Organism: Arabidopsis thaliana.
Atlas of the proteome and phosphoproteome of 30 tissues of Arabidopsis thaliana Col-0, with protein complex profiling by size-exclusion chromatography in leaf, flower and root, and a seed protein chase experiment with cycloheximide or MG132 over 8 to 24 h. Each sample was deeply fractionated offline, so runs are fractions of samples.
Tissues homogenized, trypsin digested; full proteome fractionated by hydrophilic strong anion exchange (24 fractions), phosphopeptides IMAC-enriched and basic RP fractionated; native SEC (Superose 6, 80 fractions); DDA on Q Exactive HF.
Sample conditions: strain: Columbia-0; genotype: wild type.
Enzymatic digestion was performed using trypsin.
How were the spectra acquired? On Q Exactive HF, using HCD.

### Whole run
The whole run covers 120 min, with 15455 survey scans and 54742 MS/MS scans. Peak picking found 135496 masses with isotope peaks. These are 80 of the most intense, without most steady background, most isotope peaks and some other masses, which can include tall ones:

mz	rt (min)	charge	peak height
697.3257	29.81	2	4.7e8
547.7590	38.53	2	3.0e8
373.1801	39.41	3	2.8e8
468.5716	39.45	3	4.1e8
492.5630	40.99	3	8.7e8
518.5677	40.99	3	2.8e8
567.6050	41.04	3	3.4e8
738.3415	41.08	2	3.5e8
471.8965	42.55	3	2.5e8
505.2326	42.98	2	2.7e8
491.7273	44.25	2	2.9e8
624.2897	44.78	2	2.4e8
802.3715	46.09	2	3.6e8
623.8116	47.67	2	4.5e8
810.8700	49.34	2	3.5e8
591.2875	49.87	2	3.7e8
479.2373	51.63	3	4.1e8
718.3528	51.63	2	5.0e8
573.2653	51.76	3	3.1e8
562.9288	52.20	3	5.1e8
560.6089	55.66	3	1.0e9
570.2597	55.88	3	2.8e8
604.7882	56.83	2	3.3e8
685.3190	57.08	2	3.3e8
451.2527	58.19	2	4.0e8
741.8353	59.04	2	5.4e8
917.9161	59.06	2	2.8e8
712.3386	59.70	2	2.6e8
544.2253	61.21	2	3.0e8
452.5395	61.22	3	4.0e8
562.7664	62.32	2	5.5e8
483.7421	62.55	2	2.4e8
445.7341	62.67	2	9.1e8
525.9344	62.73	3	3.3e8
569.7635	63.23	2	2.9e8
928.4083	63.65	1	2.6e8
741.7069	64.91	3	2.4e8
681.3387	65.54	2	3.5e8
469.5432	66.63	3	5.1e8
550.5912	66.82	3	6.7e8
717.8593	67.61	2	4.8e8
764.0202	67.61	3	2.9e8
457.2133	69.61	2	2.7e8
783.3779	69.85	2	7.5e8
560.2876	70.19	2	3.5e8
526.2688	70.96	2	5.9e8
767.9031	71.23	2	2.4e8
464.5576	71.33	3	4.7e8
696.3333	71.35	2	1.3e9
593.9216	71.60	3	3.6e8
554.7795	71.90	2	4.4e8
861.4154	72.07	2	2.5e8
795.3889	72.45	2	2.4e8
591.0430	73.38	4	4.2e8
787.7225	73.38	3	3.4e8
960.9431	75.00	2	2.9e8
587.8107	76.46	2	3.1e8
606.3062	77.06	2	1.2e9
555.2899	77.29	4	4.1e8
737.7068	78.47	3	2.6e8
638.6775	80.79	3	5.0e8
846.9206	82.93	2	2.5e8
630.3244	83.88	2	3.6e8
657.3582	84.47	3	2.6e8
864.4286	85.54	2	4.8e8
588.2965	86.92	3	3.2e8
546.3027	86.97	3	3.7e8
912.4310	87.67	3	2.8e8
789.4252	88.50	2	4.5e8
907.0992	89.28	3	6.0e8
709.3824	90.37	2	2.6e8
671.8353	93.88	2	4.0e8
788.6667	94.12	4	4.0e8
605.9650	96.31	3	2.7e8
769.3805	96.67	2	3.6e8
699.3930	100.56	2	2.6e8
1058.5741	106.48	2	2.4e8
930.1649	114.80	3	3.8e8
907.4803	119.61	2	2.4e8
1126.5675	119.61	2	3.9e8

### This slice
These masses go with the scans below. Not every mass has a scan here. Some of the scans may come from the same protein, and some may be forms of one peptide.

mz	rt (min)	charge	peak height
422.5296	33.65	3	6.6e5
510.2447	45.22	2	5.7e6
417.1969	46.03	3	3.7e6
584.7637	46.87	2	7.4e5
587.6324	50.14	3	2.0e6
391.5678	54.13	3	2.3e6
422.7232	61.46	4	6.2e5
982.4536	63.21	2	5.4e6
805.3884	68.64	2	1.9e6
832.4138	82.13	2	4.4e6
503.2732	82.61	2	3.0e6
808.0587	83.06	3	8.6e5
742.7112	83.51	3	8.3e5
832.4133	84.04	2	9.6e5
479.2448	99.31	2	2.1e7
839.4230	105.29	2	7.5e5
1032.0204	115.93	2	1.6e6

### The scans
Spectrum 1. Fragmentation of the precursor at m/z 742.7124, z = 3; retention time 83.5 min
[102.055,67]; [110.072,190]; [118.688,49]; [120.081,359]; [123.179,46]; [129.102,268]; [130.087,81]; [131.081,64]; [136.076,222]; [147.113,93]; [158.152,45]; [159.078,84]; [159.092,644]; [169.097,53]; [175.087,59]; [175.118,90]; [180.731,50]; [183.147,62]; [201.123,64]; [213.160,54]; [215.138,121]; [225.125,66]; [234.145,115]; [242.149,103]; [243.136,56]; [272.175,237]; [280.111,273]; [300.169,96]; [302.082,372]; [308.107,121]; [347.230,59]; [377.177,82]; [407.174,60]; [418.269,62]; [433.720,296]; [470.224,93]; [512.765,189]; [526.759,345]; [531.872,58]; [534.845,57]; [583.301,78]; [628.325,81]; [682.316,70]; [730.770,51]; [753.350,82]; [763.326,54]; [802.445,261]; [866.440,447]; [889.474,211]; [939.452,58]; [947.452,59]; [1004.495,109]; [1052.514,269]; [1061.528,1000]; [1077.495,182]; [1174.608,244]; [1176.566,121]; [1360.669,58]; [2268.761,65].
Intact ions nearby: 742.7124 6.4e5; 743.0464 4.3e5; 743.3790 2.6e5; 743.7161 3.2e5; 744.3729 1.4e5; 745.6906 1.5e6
Leading candidate: HKETGEALWIGDSPTWALSK
Posterior probability: 99%
Annotated peaks: 147.11 = y1; 234.15 = y2; 347.23 = y3; 418.27 = y4; 802.45 = y7; 889.47 = y8; 1004.50 = y9; 1061.53 = y10; 1174.61 = y11; 1360.67 = y12; 682.32 = b6; 753.35 = b7; 377.18 = b7 2+; 866.44 = b8; 433.72 = b8 2+; 1052.51 = b9; 526.76 = b9 2+; 583.30 = b10 2+; 129.10 = y1-H2O; 130.09 = y1-NH3; 201.12 = y4-NH3 2+; 131.08 = int TG-CO; 159.08 = int TG; 272.18 = int LW-CO; 300.17 = int LW; 102.06 = immonium E; 110.07 = immonium H; 159.09 = immonium W

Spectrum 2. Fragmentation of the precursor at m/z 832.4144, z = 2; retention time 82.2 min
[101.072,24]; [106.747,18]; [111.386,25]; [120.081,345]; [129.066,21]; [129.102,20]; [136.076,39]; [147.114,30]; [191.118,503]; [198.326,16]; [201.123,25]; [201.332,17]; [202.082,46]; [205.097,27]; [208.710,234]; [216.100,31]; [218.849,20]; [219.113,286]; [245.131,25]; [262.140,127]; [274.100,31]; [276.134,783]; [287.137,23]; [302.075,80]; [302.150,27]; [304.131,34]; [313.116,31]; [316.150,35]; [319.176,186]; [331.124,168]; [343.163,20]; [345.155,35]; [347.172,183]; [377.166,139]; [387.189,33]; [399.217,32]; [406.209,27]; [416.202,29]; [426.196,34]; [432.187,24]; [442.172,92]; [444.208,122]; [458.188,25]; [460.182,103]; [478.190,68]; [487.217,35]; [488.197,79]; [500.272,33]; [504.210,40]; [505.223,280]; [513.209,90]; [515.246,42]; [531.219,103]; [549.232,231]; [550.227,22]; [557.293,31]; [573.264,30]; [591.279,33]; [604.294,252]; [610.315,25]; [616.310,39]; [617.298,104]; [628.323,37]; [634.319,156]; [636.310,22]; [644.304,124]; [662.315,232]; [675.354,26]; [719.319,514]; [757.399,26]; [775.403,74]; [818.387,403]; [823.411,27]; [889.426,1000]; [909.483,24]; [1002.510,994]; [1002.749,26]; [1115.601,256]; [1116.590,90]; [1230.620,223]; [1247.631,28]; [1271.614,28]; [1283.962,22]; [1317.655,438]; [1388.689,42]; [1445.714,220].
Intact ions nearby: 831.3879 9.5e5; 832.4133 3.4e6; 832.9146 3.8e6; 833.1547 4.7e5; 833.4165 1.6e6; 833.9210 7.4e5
Leading candidate: AFGASDIIAVDVQDDK
Posterior probability: 99%
Annotated peaks: 147.11 = y1; 262.14 = y2; 377.17 = y3; 505.22 = y4; 604.29 = y5; 719.32 = y6; 818.39 = y7; 889.43 = y8; 1002.51 = y9; 1115.60 = y10; 1230.62 = y11; 1317.66 = y12; 1388.69 = y13; 1445.71 = y14; 219.11 = b2; 276.13 = b3; 347.17 = b4; 549.23 = b6; 662.32 = b7; 775.40 = b8; 129.10 = y1-H2O; 487.22 = y4-H2O; 488.20 = y4-NH3; 531.22 = b6-H2O; 644.30 = b7-H2O; 191.12 = a2; 319.18 = a4; 634.32 = a7; 823.41 = precursor-H2O 2+; 129.07 = int GA; 205.10 = int FG; 216.10 = int GAS; 316.15 = int SDI; 331.12 = int GASD; 343.16 = int DVQ; 387.19 = int ASDI; 458.19 = int DVQD; 101.07 = immonium Q; 120.08 = immonium F

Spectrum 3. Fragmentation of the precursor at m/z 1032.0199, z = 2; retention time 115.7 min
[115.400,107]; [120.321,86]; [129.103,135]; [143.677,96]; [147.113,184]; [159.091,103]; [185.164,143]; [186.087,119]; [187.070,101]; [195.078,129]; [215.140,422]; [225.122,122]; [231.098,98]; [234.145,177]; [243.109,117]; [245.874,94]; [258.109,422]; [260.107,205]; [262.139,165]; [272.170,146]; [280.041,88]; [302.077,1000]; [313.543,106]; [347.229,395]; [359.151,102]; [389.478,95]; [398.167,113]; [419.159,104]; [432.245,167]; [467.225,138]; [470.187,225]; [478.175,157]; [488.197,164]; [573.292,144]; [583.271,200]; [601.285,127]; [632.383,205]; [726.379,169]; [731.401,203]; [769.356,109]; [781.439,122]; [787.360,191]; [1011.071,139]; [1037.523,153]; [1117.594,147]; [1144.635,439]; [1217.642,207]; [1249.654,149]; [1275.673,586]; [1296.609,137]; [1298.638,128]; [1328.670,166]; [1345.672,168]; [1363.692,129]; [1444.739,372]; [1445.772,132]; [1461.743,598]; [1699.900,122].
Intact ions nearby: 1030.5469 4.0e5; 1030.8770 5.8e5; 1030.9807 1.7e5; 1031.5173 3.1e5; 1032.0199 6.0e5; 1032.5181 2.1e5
Leading candidate: ETGEALWMTNSPIWVLSK with an M+1 precursor
Posterior probability: 99%
Annotated peaks: 147.11 = y1; 234.15 = y2; 347.23 = y3; 632.38 = y5; 1144.64 = y10; 1275.67 = y11; 1461.74 = y12; 231.10 = b2; 488.20 = b5; 601.29 = b6; 787.36 = b7; 129.10 = y1-H2O; 1444.74 = y12-NH3; 470.19 = b5-H2O; 583.27 = b6-H2O; 769.36 = b7-H2O; 573.29 = a6; 258.11 = int GEA; 159.09 = immonium W

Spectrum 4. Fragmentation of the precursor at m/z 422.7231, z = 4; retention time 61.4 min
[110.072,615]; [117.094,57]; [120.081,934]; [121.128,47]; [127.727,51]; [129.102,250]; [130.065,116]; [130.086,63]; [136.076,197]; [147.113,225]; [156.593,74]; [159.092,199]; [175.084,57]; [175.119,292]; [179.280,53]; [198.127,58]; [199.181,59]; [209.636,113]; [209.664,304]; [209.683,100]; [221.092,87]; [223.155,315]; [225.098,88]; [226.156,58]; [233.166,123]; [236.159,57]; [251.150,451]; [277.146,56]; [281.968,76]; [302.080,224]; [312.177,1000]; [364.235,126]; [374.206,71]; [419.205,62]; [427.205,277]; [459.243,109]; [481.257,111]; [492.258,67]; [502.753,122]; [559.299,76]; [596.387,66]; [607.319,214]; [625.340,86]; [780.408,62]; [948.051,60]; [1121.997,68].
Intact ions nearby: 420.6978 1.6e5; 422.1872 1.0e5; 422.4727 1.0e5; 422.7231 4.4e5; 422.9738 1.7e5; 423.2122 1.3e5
Leading candidate: HLIENPKEWLDHR with an M+1 precursor
Posterior probability: 99%
Annotated peaks: 175.12 = y1; 312.18 = y2; 156.59 = y2 2+; 427.21 = y3; 492.26 = y7 2+; 251.15 = b2; 364.24 = b3; 607.32 = b5; 481.26 = b8 2+; 459.24 = b11 3+; 419.21 = y6-H2O 2+; 223.16 = a2; 226.16 = int PK; 110.07 = immonium H; 159.09 = immonium W

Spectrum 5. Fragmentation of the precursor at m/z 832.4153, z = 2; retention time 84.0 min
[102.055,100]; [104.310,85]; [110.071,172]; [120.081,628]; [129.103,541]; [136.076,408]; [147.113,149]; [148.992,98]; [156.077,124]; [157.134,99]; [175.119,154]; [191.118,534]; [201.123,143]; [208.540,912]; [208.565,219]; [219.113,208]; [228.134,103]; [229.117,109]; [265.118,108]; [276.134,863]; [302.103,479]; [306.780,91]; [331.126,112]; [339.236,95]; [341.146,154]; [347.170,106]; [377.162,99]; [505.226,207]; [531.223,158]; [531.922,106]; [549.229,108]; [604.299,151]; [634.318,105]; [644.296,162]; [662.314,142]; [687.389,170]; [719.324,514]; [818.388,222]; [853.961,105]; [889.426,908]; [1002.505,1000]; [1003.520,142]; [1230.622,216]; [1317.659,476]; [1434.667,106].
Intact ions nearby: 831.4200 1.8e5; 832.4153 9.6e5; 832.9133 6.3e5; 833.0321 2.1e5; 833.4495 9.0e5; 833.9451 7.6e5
Same precursor as scan 2, but 2 min later. Recurring here: that scan's y4, y5, y6, y7, y8, y9, y11 and y12.
Leading candidate: AFGASDIIAVDVQDDK
Posterior probability: 99%
Annotated peaks: 147.11 = y1; 377.16 = y3; 505.23 = y4; 604.30 = y5; 719.32 = y6; 818.39 = y7; 889.43 = y8; 1002.51 = y9; 1230.62 = y11; 1317.66 = y12; 219.11 = b2; 276.13 = b3; 347.17 = b4; 549.23 = b6; 662.31 = b7; 129.10 = y1-H2O; 531.22 = b6-H2O; 191.12 = a2; 634.32 = a7; 201.12 = int DI-CO; 228.13 = int VQ; 229.12 = int DI; 331.13 = int GASD; 120.08 = immonium F

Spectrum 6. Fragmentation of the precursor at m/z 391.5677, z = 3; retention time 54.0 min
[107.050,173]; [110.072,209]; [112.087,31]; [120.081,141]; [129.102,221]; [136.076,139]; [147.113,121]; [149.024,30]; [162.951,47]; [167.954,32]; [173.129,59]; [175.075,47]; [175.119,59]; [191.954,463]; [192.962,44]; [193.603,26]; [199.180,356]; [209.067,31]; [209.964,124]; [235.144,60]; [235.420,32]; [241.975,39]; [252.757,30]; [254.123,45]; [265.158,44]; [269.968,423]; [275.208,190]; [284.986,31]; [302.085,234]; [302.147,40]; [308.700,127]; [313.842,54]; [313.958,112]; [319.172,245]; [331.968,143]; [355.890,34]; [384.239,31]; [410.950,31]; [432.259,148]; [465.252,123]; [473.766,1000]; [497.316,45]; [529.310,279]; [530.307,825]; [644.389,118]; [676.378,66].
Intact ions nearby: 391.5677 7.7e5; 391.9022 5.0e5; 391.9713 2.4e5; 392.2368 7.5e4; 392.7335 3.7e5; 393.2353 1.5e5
Leading candidate: IINRFPIGSR
Posterior probability: 99%
Annotated peaks: 175.12 = y1; 319.17 = y3; 432.26 = y4; 529.31 = y5; 265.16 = y5 2+; 676.38 = y6; 473.77 = y8 2+; 530.31 = y9 2+; 497.32 = b4; 644.39 = b5; 302.15 = y3-NH3; 465.25 = y8-NH3 2+; 199.18 = a2; 112.09 = immonium R-NH3; 120.08 = immonium F

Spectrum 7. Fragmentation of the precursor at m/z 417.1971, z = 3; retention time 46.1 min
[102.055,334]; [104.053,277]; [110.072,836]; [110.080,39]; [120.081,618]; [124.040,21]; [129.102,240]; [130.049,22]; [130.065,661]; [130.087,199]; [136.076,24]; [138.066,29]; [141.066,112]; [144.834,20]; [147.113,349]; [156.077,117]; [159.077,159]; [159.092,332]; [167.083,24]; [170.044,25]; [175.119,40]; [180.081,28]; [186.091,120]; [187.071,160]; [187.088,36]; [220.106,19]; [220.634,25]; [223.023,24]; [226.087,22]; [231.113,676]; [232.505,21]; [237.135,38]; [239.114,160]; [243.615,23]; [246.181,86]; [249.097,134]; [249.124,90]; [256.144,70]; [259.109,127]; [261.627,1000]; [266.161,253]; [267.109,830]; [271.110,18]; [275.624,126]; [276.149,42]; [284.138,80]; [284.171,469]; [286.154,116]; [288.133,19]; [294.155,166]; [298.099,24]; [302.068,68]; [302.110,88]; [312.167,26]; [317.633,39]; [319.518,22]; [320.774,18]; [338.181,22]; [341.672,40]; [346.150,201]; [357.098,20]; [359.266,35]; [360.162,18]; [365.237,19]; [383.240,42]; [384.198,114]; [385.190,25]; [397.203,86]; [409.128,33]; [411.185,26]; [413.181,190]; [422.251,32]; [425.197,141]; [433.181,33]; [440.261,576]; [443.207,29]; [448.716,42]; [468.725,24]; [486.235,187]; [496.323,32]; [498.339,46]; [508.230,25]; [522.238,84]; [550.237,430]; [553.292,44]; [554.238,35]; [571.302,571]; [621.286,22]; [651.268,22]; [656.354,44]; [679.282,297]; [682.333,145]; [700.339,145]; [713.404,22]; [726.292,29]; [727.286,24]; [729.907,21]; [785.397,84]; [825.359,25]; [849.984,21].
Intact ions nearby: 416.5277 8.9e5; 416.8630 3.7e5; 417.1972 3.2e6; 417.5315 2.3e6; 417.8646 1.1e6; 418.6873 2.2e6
Leading candidate: HEPWEMGVHK
Posterior probability: 99%
Annotated peaks: 147.11 = y1; 284.17 = y2; 383.24 = y3; 440.26 = y4; 220.63 = y4 2+; 571.30 = y5; 286.15 = y5 2+; 700.34 = y6; 267.11 = b2; 550.24 = b4; 275.62 = b4 2+; 679.28 = b5; 129.10 = y1-H2O; 130.09 = y1-NH3; 266.16 = y2-H2O; 422.25 = y4-H2O; 682.33 = y6-H2O; 341.67 = y6-H2O 2+; 249.10 = b2-H2O; 346.15 = b3-H2O; 239.11 = a2; 237.14 = int VH; 256.14 = int PW-CO; 284.14 = int PW; 294.16 = int GVH; 413.18 = int EPW; 425.20 = int MGVH; 102.06 = immonium E; 104.05 = immonium M; 110.07 = immonium H; 159.09 = immonium W
Likely co-fragmented peptide: EFGEEC(cam)HLVK/3 at m/z 416.53, with 246.18 = y2; 359.27 = y3; 496.32 = y4; 656.35 = y5; 785.40 = y6

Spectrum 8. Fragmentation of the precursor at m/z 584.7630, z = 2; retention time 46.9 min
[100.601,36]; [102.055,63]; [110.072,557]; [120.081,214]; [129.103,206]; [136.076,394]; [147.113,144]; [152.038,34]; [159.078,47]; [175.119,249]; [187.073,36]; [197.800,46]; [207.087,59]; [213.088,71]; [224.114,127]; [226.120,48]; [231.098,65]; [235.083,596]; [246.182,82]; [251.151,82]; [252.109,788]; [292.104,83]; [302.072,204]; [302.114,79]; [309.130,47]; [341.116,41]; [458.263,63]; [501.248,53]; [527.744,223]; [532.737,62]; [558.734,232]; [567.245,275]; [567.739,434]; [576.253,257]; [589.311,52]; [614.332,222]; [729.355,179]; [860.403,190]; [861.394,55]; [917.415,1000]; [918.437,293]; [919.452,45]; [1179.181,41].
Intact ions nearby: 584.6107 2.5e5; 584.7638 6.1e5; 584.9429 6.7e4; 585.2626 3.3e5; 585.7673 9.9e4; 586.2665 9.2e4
Leading candidate: NHGMDIYYR
Posterior probability: 99%
Annotated peaks: 175.12 = y1; 501.25 = y3; 614.33 = y4; 729.36 = y5; 860.40 = y6; 917.42 = y7; 527.74 = y8 2+; 252.11 = b2; 309.13 = b3; 235.08 = b2-NH3; 292.10 = b3-NH3; 224.11 = a2; 576.25 = precursor-NH3 2+; 110.07 = immonium H; 136.08 = immonium Y

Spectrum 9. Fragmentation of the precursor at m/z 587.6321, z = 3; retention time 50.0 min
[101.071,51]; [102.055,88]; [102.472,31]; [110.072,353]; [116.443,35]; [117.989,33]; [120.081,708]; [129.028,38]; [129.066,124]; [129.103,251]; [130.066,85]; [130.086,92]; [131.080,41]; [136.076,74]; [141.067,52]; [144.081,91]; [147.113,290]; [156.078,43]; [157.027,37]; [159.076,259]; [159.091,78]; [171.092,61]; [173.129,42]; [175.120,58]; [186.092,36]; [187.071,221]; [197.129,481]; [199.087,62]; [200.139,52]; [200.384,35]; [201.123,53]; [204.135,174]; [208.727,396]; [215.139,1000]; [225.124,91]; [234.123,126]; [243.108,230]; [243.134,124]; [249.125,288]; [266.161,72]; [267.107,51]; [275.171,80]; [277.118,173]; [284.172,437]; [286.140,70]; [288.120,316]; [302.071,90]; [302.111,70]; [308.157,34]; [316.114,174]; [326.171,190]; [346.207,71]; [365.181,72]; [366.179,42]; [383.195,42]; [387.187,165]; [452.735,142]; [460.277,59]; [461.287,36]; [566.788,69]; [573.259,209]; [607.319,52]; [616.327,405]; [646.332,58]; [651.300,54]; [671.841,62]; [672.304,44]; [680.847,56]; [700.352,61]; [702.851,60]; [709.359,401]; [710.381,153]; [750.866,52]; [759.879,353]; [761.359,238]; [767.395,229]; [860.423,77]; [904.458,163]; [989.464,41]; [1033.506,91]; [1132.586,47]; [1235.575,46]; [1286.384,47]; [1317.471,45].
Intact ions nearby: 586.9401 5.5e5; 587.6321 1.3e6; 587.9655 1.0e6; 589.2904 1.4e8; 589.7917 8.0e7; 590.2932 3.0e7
Leading candidate: EITGEVVEHGPLTDHK
Posterior probability: 99%
Annotated peaks: 147.11 = y1; 284.17 = y2; 710.38 = y6; 767.40 = y7; 904.46 = y8; 452.74 = y8 2+; 1033.51 = y9; 1132.59 = y10; 566.79 = y10 2+; 616.33 = y11 2+; 680.85 = y12 2+; 709.36 = y13 2+; 759.88 = y14 2+; 243.13 = b2; 129.10 = y1-H2O; 130.09 = y1-NH3; 266.16 = y2-H2O; 607.32 = y11-H2O 2+; 671.84 = y12-H2O 2+; 700.35 = y13-H2O 2+; 750.87 = y14-H2O 2+; 225.12 = b2-H2O; 326.17 = b3-H2O; 383.20 = b4-H2O; 102.06 = a1; 215.14 = a2; 131.08 = int TG-CO; 141.07 = int TG-H2O; 159.08 = int TG; 187.07 = int GE; 267.11 = int EH; 286.14 = int GEV; 288.12 = int TGE; 366.18 = int VEH; 387.19 = int TGEV; 110.07 = immonium H

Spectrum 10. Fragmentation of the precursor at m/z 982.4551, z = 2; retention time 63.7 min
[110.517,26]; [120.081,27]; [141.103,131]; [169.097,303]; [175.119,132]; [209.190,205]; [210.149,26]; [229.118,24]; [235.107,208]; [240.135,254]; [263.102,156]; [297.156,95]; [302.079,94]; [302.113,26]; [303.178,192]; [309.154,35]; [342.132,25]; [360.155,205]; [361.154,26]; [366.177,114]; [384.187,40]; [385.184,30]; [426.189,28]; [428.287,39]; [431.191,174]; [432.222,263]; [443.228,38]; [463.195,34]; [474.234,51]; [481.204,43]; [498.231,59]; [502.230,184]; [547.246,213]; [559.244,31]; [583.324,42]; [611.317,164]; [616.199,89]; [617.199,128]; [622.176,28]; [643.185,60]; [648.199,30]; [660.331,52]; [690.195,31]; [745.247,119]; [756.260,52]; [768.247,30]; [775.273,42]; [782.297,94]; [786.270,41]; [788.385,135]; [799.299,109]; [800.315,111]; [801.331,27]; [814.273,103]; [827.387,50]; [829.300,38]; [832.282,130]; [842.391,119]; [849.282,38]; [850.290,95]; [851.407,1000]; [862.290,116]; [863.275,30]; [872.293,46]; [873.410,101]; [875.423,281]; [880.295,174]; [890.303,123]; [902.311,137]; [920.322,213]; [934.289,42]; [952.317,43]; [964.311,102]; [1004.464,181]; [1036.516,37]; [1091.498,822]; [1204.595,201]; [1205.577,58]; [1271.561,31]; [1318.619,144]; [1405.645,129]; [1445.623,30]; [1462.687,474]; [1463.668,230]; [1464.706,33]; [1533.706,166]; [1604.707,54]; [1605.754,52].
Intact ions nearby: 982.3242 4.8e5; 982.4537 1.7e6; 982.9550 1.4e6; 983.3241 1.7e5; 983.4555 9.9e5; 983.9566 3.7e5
Leading candidate: DFPAAGSNISESQLDEQR
Posterior probability: 99%
Annotated peaks: 175.12 = y1; 303.18 = y2; 432.22 = y3; 547.25 = y4; 660.33 = y5; 788.39 = y6; 875.42 = y7; 1004.46 = y8; 1091.50 = y9; 1204.60 = y10; 1318.62 = y11; 1405.65 = y12; 1462.69 = y13; 1533.71 = y14; 851.41 = y16 2+; 263.10 = b2; 360.16 = b3; 431.19 = b4; 502.23 = b5; 559.24 = b6; 873.41 = b9; 842.39 = y16-H2O 2+; 235.11 = a2; 474.23 = a5; 141.10 = int PA-CO; 169.10 = int PA; 229.12 = int LD; 240.14 = int PAA; 297.16 = int PAAG; 384.19 = int PAAGS; 498.23 = int PAAGSN; 120.08 = immonium F

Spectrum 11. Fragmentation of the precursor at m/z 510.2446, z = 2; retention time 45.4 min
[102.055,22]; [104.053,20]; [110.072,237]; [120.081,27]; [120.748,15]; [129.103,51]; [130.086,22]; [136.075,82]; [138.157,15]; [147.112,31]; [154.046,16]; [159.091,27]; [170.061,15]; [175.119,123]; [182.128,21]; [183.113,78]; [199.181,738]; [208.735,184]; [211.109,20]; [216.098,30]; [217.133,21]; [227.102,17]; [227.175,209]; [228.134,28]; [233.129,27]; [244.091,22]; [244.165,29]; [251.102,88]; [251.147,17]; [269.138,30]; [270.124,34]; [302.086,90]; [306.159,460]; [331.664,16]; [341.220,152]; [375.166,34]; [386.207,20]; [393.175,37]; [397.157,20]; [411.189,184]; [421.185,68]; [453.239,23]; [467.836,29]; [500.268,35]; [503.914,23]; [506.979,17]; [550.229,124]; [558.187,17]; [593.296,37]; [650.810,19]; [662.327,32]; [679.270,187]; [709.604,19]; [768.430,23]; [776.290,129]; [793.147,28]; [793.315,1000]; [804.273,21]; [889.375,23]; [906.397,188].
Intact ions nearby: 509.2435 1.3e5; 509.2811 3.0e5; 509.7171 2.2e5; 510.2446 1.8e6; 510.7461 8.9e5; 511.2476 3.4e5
Leading candidate: LLNEEDMR
Posterior probability: 99%
Annotated peaks: 175.12 = y1; 306.16 = y2; 421.19 = y3; 550.23 = y4; 679.27 = y5; 793.32 = y6; 397.16 = y6 2+; 906.40 = y7; 227.18 = b2; 341.22 = b3; 776.29 = y6-NH3; 889.38 = y7-NH3; 453.24 = b4-NH3; 199.18 = a2; 216.10 = int NE-CO; 228.13 = int LN; 244.09 = int NE; 102.06 = immonium E; 104.05 = immonium M

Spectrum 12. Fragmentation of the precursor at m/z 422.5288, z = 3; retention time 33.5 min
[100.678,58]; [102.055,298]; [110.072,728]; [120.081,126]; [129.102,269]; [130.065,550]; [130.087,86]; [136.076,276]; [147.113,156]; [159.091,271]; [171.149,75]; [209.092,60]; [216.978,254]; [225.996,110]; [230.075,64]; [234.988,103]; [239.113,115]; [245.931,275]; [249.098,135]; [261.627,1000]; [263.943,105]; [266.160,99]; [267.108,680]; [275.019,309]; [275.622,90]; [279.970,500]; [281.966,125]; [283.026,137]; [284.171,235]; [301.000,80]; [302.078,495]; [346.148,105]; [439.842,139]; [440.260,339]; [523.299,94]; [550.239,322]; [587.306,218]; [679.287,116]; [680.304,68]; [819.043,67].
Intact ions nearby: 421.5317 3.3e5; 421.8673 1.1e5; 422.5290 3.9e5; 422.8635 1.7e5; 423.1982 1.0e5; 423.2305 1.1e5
Against scan 7, this peptide measures about 16.00 Da heavier. The peaks in common include scan 7's b2, b4, b4 2+, b5, y1, y2 and y4. Moved by the same mass: that scan's y5 to 587.31.
Leading candidate: HEPWEM(ox)GVHK
Posterior probability: 99%
Annotated peaks: 147.11 = y1; 284.17 = y2; 440.26 = y4; 587.31 = y5; 267.11 = b2; 550.24 = b4; 275.62 = b4 2+; 679.29 = b5; 129.10 = y1-H2O; 130.09 = y1-NH3; 266.16 = y2-H2O; 523.30 = y5-CH4SO; 249.10 = b2-H2O; 346.15 = b3-H2O; 239.11 = a2; 102.06 = immonium E; 110.07 = immonium H; 159.09 = immonium W

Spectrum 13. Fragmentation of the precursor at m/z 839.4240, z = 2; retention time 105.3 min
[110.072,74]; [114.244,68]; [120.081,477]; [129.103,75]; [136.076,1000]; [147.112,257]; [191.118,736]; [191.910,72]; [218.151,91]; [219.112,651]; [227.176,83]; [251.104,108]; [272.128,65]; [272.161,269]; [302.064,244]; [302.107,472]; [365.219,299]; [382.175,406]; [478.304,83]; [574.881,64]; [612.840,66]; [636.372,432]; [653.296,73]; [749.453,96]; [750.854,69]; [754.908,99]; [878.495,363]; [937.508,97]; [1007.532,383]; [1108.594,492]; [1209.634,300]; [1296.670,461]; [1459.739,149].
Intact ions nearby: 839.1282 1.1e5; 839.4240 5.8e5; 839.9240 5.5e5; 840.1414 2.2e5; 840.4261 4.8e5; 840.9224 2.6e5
Leading candidate: AFYSTTEEISALFAK
Posterior probability: 99%
Annotated peaks: 147.11 = y1; 218.15 = y2; 365.22 = y3; 478.30 = y4; 636.37 = y6; 749.45 = y7; 878.50 = y8; 1007.53 = y9; 1108.59 = y10; 1209.63 = y11; 1296.67 = y12; 1459.74 = y13; 219.11 = b2; 382.18 = b3; 129.10 = y1-H2O; 653.30 = b6-H2O; 191.12 = a2; 251.10 = int YS; 272.16 = int ISA; 120.08 = immonium F; 136.08 = immonium Y

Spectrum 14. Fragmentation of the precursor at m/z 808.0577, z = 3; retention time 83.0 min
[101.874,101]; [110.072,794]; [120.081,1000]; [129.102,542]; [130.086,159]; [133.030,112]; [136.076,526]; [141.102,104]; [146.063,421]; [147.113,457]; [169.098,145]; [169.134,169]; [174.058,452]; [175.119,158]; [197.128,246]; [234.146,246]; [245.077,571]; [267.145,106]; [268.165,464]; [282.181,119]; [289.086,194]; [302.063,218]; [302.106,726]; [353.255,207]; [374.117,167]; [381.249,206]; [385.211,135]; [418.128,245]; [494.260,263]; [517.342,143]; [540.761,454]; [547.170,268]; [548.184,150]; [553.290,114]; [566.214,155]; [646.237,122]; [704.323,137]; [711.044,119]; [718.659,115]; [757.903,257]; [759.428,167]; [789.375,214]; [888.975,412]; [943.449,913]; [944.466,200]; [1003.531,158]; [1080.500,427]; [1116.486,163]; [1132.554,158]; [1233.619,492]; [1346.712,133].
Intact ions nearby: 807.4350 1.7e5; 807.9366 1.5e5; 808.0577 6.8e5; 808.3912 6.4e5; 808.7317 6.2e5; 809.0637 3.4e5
Leading candidate: (ac)-MDEEVENKVILHGSFASPYSK
Posterior probability: 99%
Annotated peaks: 147.11 = y1; 234.15 = y2; 494.26 = y4; 943.45 = y9; 1080.50 = y10; 540.76 = y10 2+; 888.98 = y16 2+; 174.06 = b1; 289.09 = b2; 418.13 = b3; 547.17 = b4; 646.24 = b5; 1116.49 = b9; 129.10 = y1-H2O; 130.09 = y1-NH3; 146.06 = a1; 245.08 = int DE; 374.12 = int DEE; 110.07 = immonium H; 120.08 = immonium F; 136.08 = immonium Y

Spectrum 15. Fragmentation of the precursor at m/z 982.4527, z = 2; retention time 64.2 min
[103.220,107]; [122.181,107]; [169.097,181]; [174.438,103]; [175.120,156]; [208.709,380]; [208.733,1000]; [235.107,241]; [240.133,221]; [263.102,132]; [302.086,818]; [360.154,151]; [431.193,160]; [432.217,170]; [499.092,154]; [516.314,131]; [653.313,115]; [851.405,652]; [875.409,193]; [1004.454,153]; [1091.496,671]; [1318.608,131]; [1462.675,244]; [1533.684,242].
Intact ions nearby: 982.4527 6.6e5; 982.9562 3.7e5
Same precursor as scan 10. Recurring here: scan 10's y3, y7, y8, y9, y11, y13, y14 and y16 2+.
Leading candidate: DFPAAGSNISESQLDEQR
Posterior probability: 99%
Annotated peaks: 175.12 = y1; 432.22 = y3; 875.41 = y7; 1004.45 = y8; 1091.50 = y9; 1318.61 = y11; 1462.68 = y13; 1533.68 = y14; 851.41 = y16 2+; 263.10 = b2; 360.15 = b3; 431.19 = b4; 235.11 = a2; 169.10 = int PA; 240.13 = int PAA

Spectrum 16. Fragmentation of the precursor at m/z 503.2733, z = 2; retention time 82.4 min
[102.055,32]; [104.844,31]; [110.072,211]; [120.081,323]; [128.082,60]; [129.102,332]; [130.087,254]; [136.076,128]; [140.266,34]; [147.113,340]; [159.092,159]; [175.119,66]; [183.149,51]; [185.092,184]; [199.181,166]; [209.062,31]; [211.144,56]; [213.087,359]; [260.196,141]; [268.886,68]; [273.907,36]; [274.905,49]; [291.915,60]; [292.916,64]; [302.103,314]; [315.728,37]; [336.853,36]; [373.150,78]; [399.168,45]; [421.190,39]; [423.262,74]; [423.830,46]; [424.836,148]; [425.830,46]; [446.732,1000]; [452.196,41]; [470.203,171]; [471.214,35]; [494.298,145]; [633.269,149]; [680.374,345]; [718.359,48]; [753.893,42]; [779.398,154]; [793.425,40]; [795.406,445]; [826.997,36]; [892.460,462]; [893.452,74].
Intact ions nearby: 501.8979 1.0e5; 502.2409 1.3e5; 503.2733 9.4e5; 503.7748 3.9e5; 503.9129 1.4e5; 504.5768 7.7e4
Leading candidate: LPDWAYLK
Posterior probability: 99%
Annotated peaks: 147.11 = y1; 260.20 = y2; 423.26 = y3; 494.30 = y4; 680.37 = y5; 795.41 = y6; 892.46 = y7; 446.73 = y7 2+; 211.14 = b2; 129.10 = y1-H2O; 130.09 = y1-NH3; 183.15 = a2; 185.09 = int PD-CO; 213.09 = int PD; 373.15 = int DWA; 399.17 = int PDW; 421.19 = int WAY; 470.20 = int PDWA; 633.27 = int PDWAY; 136.08 = immonium Y; 159.09 = immonium W

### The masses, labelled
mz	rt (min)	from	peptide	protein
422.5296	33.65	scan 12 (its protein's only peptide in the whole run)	HEPWEM(ox)GVHK	DXO1 (rests on one peptide)
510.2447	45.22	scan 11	LLNEEDMR	Uncharacterized protein (A0A5S9WZ03)
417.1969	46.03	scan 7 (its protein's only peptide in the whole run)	HEPWEMGVHK	DXO1 (rests on one peptide)
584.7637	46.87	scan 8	NHGMDIYYR	Uncharacterized protein (A0A5S9WZ03)
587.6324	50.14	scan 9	EITGEVVEHGPLTDHK	HER2
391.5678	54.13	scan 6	IINRFPIGSR	HER2
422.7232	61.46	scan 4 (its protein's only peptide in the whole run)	HLIENPKEWLDHR with an M+1 precursor	OSB3 (rests on one peptide)
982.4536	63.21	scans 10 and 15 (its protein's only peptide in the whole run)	DFPAAGSNISESQLDEQR	CID4 (rests on one peptide)
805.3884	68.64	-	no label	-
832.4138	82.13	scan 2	AFGASDIIAVDVQDDK	HER2
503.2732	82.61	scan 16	LPDWAYLK	Uncharacterized protein (A0A5S9WZ03)
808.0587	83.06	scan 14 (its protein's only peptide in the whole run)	(ac)-MDEEVENKVILHGSFASPYSK	GSTU9 (rests on one peptide)
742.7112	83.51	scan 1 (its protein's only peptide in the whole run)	HKETGEALWIGDSPTWALSK	OSB3 (rests on one peptide)
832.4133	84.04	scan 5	AFGASDIIAVDVQDDK	HER2
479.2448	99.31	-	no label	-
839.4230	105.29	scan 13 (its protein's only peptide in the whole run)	AFYSTTEEISALFAK	SMAD/FHA domain-containing protein (F4IG63) (rests on one peptide)
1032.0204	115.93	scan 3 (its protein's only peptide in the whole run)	ETGEALWMTNSPIWVLSK with an M+1 precursor	OSB3 (rests on one peptide)

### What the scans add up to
- Scans 1, 3 and 4: 3 peptides of Protein OSB3, chloroplastic/mitochondrial (OSB3, Q8GWJ4). These scans cover residues 220-232, 323-340 and 407-426 of its 440 residues.
- Scans 2, 5, 6 and 9: 3 peptides of GroES-like zinc-binding alcohol dehydrogenase family protein (HER2, F4KAS6). These scans cover residues 115-140 and 267-282 of its 427 residues.
- Scans 8, 11 and 16: 3 peptides of Uncharacterized protein (C24_LOCUS7997, A0A5S9WZ03). These scans cover residues 881-889, 2695-2702 and 2795-2802 of its 3858 residues.